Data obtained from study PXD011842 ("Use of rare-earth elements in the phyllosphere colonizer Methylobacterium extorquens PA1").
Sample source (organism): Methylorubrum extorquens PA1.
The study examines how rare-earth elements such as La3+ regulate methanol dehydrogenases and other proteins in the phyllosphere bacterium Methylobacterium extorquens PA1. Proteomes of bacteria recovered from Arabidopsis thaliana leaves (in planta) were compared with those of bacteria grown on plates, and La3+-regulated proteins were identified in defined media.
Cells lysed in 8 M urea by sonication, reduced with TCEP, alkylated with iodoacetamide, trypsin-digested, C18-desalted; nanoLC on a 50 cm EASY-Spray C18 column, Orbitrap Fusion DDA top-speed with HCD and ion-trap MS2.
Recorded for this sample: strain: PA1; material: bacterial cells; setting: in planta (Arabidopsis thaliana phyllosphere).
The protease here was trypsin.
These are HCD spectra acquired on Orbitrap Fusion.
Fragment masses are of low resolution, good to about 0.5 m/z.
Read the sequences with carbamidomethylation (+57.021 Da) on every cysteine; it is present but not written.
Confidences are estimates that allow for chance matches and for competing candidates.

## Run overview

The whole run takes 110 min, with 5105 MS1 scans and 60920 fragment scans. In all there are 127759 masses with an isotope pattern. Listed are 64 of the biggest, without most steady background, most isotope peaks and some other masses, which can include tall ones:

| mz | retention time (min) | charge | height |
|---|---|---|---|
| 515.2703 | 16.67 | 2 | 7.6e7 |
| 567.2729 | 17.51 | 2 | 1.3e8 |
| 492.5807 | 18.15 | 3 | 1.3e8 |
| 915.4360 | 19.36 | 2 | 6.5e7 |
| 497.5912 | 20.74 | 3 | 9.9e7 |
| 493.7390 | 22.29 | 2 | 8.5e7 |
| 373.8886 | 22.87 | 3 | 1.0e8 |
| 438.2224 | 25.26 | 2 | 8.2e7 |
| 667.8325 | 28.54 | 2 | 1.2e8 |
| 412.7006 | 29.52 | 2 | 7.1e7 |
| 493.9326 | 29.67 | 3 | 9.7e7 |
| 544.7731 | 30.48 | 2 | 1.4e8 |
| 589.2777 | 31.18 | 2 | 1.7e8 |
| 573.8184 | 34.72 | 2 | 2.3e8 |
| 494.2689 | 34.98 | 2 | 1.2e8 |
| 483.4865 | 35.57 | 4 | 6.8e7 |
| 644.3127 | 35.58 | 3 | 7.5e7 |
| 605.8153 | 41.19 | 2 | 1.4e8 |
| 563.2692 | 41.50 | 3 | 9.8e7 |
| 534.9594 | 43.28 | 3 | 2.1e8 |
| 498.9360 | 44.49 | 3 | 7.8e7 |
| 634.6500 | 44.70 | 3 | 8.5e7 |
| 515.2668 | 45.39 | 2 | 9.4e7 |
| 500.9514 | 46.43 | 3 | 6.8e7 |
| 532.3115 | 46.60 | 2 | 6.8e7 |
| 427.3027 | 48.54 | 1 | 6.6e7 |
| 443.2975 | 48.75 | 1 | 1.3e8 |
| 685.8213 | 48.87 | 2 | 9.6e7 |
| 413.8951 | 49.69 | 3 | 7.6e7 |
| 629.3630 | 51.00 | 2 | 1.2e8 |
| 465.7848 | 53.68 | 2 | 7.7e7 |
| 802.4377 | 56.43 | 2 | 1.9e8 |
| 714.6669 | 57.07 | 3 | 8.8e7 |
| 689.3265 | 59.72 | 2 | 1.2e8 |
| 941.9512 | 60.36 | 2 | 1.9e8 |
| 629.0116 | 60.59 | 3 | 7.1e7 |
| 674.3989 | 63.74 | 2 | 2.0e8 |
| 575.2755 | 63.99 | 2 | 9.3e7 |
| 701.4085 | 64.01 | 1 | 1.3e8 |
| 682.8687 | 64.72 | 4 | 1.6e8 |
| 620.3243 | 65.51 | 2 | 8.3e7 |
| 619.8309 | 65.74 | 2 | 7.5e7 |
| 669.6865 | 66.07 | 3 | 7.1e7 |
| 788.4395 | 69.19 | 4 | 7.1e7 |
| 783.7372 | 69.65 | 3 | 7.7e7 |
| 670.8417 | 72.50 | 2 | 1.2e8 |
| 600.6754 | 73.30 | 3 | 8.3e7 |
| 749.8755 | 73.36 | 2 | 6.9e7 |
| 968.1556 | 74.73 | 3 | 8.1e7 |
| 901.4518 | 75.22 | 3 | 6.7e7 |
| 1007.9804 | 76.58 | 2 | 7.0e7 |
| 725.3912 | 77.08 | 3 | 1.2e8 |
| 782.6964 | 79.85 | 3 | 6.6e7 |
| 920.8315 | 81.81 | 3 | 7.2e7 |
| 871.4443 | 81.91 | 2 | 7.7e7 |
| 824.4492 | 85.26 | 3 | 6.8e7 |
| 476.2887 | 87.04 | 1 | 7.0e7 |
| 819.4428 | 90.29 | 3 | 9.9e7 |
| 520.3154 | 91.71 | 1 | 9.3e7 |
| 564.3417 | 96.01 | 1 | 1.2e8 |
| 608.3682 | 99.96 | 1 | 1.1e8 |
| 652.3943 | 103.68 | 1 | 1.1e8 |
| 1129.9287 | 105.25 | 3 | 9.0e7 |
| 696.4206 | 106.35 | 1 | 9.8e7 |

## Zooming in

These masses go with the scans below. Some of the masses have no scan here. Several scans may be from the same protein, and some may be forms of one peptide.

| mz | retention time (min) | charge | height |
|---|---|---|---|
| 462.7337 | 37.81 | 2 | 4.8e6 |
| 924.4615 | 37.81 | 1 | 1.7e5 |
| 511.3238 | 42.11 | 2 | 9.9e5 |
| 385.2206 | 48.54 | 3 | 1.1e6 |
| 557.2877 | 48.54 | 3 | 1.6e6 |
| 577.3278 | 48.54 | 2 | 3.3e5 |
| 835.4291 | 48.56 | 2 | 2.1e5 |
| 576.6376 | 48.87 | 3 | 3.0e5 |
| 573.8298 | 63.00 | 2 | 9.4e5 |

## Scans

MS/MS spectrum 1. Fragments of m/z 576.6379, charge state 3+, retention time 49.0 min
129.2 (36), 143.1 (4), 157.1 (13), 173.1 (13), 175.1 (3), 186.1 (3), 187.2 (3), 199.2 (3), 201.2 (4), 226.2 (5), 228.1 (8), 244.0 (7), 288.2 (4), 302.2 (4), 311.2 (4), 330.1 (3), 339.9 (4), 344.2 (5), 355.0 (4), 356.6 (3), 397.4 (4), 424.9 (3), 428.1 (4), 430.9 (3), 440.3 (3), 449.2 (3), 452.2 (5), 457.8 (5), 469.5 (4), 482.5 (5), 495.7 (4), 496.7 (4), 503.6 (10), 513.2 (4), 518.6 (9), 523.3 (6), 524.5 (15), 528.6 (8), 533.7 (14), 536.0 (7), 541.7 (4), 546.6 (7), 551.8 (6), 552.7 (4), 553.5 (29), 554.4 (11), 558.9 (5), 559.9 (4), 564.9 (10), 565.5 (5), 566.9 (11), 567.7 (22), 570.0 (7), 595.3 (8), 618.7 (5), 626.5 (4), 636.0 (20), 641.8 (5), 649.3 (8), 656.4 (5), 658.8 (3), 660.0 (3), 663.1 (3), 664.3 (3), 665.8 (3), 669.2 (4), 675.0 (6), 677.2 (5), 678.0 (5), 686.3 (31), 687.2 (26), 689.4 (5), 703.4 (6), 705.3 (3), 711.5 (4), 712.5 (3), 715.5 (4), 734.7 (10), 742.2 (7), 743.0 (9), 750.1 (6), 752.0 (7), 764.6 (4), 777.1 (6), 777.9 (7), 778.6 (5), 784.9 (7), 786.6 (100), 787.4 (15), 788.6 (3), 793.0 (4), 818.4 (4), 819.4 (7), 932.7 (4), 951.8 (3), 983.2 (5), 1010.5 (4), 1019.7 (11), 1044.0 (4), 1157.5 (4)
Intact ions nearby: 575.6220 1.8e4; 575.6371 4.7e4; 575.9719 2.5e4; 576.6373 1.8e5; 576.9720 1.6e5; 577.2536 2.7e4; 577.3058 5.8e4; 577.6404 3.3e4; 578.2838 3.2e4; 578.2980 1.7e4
What each peak is: [(175.1, "y1 +R"), (288.2, "y2 +L"), (553.5, "y4 +HQ"), (636.0, "y9²⁺"), (686.3, "y10²⁺ +T"), (743.0, "y11²⁺ +L"), (786.6, "y12²⁺ +S"), (157.1, "b2 +GV"), (244.0, "b3 +S"), (129.2, "a2"), (518.6, "b13³⁺ or y12-H2O³⁺")]
Proposed sequence: GVSLTYRPWDHQLR (prob. 99%)

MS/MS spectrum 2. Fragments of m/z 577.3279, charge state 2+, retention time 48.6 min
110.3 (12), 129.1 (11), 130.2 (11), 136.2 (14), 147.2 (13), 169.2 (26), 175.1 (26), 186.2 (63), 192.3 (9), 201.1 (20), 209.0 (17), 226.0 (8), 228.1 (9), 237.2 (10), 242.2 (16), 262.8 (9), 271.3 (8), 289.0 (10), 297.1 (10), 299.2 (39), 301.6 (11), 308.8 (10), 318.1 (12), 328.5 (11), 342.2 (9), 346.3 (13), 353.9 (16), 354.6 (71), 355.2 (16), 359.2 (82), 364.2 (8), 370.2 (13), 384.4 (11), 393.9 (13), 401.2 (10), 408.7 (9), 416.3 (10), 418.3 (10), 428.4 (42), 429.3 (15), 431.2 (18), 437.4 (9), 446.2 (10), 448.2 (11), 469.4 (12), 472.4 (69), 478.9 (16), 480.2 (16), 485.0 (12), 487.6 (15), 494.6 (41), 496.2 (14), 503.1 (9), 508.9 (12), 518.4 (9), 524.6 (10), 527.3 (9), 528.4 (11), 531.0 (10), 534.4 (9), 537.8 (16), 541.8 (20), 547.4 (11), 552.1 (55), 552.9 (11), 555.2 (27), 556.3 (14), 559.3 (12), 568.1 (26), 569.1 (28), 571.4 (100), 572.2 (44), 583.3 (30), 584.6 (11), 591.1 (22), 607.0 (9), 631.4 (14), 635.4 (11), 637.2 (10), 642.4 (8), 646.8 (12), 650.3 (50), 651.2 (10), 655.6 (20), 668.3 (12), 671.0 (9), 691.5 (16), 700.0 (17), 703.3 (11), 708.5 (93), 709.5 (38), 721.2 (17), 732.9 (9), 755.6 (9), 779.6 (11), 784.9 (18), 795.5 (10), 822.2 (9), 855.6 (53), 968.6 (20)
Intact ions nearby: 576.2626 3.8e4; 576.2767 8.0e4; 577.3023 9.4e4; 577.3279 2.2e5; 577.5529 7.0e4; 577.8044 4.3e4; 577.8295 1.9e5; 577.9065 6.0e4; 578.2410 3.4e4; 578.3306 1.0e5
What each peak is: [(175.1, "y1 +R"), (359.2, "y3 +PS"), (472.4, "y4 +L"), (571.4, "y5 +V"), (708.5, "y6 +H"), (855.6, "y7 +F"), (428.4, "y7²⁺"), (968.6, "y8 +L"), (485.0, "y8²⁺"), (186.2, "b2 +AN"), (299.2, "b3 +L"), (583.3, "b5 +FH"), (795.5, "b7 +VL"), (169.2, "b2-NH3"), (418.3, "a4"), (709.5, "y6 13C")]
Proposed sequence: ANLFHVLPSR (prob. 99%)

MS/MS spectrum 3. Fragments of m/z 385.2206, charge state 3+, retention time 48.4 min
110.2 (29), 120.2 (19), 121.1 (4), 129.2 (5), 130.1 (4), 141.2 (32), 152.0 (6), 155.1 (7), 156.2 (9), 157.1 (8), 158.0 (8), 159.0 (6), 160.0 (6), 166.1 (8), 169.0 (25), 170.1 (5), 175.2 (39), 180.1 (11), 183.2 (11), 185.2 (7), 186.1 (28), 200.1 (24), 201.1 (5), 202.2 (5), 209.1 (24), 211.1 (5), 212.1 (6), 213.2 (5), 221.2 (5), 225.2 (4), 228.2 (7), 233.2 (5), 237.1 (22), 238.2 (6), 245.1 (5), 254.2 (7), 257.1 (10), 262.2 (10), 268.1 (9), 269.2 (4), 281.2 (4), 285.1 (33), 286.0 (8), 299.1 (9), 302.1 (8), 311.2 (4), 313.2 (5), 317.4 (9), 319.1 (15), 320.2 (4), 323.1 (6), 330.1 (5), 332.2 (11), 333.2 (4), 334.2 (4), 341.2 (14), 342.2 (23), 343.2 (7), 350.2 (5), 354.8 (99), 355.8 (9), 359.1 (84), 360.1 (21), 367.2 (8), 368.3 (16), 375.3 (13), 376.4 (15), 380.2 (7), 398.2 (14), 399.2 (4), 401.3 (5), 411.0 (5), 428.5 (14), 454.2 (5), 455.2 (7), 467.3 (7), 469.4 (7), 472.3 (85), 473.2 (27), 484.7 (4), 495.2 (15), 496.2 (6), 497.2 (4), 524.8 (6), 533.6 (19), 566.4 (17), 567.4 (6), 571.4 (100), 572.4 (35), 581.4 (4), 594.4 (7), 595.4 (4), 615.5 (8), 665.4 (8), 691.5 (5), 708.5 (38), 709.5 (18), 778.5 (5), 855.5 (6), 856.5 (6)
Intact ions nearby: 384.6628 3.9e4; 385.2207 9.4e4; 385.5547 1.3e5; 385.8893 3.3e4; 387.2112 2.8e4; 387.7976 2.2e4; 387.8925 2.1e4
Same neutral mass as scan 2, in a different charge state and at about the same time. Shared peaks include that scan's b3, y1, y3, y4, y5, y6, y7 and y7²⁺.
What each peak is: [(175.2, "y1 +R"), (262.2, "y2 +S"), (359.1, "y3 +P"), (180.1, "y3²⁺"), (472.3, "y4 +L"), (571.4, "y5 +V"), (708.5, "y6 +H"), (354.8, "y6²⁺"), (855.5, "y7 +F"), (428.5, "y7²⁺"), (186.1, "b2 +AN"), (299.1, "b3 +L"), (398.2, "b7²⁺"), (341.2, "y3-H2O"), (281.2, "b3-H2O"), (237.1, "y6³⁺ or y4²⁺"), (342.2, "y3-NH3 or b6²⁺"), (110.2, "H immonium"), (120.2, "F immonium"), (360.1, "y3 13C"), (473.2, "y4 13C"), (572.4, "y5 13C"), (709.5, "y6 13C")]
Proposed sequence: ANLFHVLPSR (prob. 99%)

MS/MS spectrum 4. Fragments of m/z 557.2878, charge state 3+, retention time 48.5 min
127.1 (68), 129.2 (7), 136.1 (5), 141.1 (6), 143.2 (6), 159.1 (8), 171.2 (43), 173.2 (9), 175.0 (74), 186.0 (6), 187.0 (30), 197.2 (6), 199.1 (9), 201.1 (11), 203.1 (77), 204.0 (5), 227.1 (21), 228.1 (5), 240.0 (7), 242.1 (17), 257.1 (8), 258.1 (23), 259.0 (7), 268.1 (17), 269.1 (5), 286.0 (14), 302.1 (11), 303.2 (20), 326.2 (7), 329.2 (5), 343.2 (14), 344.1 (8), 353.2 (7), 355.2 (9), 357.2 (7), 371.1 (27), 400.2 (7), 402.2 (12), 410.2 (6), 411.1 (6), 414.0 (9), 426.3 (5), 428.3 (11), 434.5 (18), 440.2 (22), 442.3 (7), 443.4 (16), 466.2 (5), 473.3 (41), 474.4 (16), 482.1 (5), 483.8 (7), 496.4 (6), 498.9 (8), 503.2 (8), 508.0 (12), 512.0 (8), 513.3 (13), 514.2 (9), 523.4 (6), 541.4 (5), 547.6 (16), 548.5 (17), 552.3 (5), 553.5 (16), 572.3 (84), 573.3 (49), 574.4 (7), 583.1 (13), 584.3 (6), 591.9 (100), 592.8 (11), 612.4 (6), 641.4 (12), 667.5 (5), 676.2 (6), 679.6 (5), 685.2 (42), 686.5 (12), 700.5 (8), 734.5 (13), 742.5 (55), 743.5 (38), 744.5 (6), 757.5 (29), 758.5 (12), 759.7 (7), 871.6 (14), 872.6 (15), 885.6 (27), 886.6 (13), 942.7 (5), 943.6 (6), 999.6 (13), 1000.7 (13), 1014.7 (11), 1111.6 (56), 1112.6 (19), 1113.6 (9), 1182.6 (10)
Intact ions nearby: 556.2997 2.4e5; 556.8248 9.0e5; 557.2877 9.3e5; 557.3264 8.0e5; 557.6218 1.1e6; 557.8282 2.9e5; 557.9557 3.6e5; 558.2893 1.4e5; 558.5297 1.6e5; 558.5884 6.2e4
What each peak is: [(175.0, "y1 +R"), (303.2, "y2 +Q"), (440.2, "y3 +H"), (700.5, "y5 +FI"), (757.5, "y6 +G"), (885.6, "y7 +Q"), (443.4, "y7²⁺"), (1014.7, "y8 +E"), (508.0, "y8²⁺"), (1111.6, "y9 +P"), (1182.6, "y10 +A"), (591.9, "y10²⁺"), (641.4, "y11²⁺ +V"), (685.2, "y12²⁺ +S"), (734.5, "y13²⁺ +V"), (203.1, "b2 +AM"), (302.1, "b3 +V"), (541.4, "b6-H2O"), (758.5, "y6 13C"), (886.6, "y7 13C"), (1112.6, "y9 13C")]
Proposed sequence: AMVSVAPEQGFIHQR (prob. 99%)

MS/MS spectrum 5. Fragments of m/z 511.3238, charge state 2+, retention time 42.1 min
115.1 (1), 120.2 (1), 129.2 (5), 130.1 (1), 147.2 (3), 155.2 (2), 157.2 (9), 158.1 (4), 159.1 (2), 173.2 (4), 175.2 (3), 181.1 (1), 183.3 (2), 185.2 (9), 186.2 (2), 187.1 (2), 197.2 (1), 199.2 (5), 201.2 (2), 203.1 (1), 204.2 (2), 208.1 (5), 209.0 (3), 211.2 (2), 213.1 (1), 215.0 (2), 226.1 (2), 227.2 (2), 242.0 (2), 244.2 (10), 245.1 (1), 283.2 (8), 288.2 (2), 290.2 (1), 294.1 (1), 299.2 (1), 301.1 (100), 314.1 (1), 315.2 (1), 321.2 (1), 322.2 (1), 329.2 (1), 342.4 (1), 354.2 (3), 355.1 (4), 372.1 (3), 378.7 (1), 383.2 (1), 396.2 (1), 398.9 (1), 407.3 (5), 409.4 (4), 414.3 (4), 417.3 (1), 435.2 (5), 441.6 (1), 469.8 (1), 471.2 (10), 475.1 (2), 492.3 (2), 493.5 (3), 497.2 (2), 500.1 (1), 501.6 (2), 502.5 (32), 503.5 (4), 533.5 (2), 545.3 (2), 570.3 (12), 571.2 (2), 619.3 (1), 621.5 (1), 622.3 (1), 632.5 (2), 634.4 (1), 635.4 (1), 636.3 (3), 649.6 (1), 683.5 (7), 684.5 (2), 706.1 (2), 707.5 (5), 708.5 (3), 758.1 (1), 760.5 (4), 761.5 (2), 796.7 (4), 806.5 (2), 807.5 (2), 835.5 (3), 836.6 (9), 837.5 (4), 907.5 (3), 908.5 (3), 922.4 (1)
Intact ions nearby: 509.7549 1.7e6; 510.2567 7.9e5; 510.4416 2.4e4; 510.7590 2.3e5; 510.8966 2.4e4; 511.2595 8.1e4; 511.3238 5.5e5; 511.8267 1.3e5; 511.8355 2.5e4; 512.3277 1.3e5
What each peak is: [(147.2, "y1 +K"), (244.2, "y2 +P"), (372.1, "y3 +Q"), (471.2, "y4 +V"), (570.3, "y5 +V"), (683.5, "y6 +I"), (796.7, "y7 +I"), (129.2, "y1-H2O"), (227.2, "y2-NH3"), (354.2, "y3-H2O"), (355.1, "y3-NH3"), (208.1, "b2-H2O"), (435.2, "b4-NH3"), (760.5, "b7-H2O"), (502.5, "p-H2O²⁺"), (571.2, "y5 13C"), (684.5, "y6 13C")]
Proposed sequence: QPIIVVQPK (prob. 99%)

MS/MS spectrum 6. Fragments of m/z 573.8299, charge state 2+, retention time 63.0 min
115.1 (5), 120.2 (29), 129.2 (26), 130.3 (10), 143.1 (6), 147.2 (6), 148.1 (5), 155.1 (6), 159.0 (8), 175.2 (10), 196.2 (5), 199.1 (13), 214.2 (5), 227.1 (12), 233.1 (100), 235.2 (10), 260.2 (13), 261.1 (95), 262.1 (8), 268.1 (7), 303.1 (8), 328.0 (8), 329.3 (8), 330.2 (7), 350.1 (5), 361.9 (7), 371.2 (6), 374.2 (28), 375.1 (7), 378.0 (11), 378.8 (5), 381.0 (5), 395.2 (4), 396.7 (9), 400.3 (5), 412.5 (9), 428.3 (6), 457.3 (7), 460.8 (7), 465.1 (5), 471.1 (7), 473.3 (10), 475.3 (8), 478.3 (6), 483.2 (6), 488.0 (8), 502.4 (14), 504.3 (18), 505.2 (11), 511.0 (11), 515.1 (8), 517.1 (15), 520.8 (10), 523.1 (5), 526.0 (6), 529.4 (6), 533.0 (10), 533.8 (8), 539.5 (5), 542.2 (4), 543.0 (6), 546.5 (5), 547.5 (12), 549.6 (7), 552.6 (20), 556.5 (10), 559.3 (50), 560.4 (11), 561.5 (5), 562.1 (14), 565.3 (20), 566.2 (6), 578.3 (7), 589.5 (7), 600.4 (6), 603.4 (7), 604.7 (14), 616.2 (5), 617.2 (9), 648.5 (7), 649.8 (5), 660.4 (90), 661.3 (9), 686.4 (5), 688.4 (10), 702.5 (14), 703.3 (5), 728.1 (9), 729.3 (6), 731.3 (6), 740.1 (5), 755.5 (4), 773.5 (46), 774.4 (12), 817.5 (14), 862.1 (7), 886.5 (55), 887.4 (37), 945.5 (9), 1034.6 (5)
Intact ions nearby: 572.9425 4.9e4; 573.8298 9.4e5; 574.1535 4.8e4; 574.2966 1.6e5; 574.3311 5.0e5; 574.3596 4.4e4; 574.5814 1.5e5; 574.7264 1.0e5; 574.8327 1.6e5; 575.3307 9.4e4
What each peak is: [(175.2, "y1 +R"), (502.4, "y4 +PTE"), (559.3, "y5 +G"), (660.4, "y6 +T"), (773.5, "y7 +I"), (886.5, "y8 +L"), (261.1, "b2 +IF"), (374.2, "b3 +L"), (542.2, "y5-NH3"), (755.5, "y7-H2O"), (233.1, "a2"), (120.2, "F immonium"), (375.1, "b3 13C"), (560.4, "y5 13C"), (661.3, "y6 13C"), (774.4, "y7 13C"), (887.4, "y8 13C")]
Proposed sequence: IFLITGPTER (prob. 99%)

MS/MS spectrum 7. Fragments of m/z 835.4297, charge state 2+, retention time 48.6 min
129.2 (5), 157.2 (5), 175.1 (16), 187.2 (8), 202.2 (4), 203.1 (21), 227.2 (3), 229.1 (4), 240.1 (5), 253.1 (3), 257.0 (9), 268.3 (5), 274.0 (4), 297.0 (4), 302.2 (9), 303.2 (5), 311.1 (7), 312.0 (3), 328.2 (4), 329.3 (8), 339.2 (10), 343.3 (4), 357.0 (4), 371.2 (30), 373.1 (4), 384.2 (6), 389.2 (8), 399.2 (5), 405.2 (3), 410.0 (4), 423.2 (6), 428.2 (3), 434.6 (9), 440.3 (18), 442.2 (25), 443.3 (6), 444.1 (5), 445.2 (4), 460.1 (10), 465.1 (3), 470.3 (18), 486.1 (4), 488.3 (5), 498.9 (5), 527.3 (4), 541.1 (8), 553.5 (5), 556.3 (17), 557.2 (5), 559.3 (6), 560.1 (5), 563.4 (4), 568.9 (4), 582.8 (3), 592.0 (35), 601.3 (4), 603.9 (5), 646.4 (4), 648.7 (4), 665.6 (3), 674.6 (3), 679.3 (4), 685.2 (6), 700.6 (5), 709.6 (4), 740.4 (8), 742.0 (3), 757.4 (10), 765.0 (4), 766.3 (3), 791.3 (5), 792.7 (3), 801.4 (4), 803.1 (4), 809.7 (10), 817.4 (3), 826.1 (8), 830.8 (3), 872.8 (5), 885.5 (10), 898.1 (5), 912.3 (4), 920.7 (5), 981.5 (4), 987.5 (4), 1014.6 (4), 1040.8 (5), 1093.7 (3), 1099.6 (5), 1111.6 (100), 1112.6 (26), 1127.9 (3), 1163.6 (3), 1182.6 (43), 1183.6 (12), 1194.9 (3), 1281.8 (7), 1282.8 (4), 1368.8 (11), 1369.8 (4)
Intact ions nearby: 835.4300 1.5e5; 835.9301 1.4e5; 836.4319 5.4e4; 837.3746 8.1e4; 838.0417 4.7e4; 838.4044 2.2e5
The same neutral mass as scan 4, in a different charge state and at about the same time. Shared peaks include scan 4's y3, y5, y6, y7, y8, y9, y10 and y10²⁺.
What each peak is: [(303.2, "y2 +QR"), (440.3, "y3 +H"), (700.6, "y5 +FI"), (757.4, "y6 +G"), (885.5, "y7 +Q"), (1014.6, "y8 +E"), (1111.6, "y9 +P"), (556.3, "y9²⁺"), (1182.6, "y10 +A"), (592.0, "y10²⁺"), (1281.8, "y11 +V"), (1368.8, "y12 +S"), (203.1, "b2 +AM"), (302.2, "b3 +V"), (389.2, "b4 +S"), (488.3, "b5 +V"), (559.3, "b6 +A"), (157.2, "y1-H2O"), (423.2, "y3-NH3"), (740.4, "y6-NH3"), (1093.7, "y9-H2O"), (371.2, "b4-H2O"), (470.3, "b5-H2O"), (1099.6, "b11-H2O"), (460.1, "a5"), (175.1, "y1 or a2"), (1112.6, "y9 13C"), (1183.6, "y10 13C"), (1282.8, "y11 13C"), (1369.8, "y12 13C")]
Proposed sequence: AMVSVAPEQGFIHQR (prob. 99%)

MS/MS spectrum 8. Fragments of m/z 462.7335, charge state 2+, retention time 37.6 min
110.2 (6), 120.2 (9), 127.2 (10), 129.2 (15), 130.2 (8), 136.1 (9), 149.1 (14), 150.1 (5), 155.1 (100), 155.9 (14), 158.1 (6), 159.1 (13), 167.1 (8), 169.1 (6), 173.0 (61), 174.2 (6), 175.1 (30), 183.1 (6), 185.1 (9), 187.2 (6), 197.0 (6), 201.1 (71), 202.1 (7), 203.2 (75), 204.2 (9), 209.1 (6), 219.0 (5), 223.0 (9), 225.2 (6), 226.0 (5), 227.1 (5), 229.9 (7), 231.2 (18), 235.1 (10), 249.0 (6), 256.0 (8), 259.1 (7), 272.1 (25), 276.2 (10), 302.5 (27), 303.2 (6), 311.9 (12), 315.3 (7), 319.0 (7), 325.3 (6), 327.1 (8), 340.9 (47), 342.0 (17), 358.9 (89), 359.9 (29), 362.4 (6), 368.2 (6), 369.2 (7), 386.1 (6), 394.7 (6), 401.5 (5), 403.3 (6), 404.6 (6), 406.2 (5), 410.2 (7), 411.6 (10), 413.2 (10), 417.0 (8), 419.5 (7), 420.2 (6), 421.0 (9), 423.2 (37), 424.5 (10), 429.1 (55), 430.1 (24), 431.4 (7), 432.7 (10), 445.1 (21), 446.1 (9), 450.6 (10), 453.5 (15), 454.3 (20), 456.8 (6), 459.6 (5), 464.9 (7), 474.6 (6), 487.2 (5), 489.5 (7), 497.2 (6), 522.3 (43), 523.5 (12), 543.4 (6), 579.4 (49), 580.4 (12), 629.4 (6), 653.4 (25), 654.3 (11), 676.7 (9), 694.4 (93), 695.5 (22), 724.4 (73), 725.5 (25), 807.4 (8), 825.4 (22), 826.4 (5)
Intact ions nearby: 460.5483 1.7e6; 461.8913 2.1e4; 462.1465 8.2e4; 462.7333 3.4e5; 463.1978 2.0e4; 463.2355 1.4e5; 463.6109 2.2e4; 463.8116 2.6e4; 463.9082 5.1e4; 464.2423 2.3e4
What each peak is: [(175.1, "y1 +R"), (276.2, "y2 +T"), (423.2, "y3 +F"), (522.3, "y4 +V"), (653.4, "y5 +M"), (724.4, "y6 +A"), (201.1, "b2 +AE"), (272.1, "b3 +A"), (403.3, "b4 +M"), (158.1, "y1-NH3"), (259.1, "y2-NH3"), (406.2, "y3-NH3"), (183.1, "b2-H2O"), (173.0, "a2"), (120.2, "F immonium"), (654.3, "y5 13C"), (725.5, "y6 13C")]
Proposed sequence: AEAMVFTR (prob. 99%)

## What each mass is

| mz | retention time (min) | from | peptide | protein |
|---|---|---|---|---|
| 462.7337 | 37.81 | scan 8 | AEAMVFTR | Leucine-binding protein domain-containing protein (Q8GEK6) |
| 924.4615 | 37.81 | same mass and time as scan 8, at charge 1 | AEAMVFTR | Leucine-binding protein domain-containing protein (Q8GEK6) |
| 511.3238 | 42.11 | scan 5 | QPIIVVQPK | Leucine-binding protein domain-containing protein (Q8GEK6) |
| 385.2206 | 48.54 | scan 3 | ANLFHVLPSR | Leucine-binding protein domain-containing protein (Q8GEK6) |
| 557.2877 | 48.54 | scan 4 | AMVSVAPEQGFIHQR | Leucine-binding protein domain-containing protein (Q8GEK6) |
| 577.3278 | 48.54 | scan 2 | ANLFHVLPSR | Leucine-binding protein domain-containing protein (Q8GEK6) |
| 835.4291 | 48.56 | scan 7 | AMVSVAPEQGFIHQR | Leucine-binding protein domain-containing protein (Q8GEK6) |
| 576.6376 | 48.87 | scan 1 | GVSLTYRPWDHQLR | Leucine-binding protein domain-containing protein (Q8GEK6) |
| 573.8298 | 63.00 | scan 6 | IFLITGPTER | Leucine-binding protein domain-containing protein (Q8GEK6) |

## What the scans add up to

- Scans 1, 2, 3, 4, 5, 6, 7 and 8: 6 peptides of Leucine-binding protein domain-containing protein (TK0001_4128, Q8GEK6, Methylorubrum extorquens). These scans cover residues 172-181, 200-209, 250-257 and 367-404 of its 422 residues.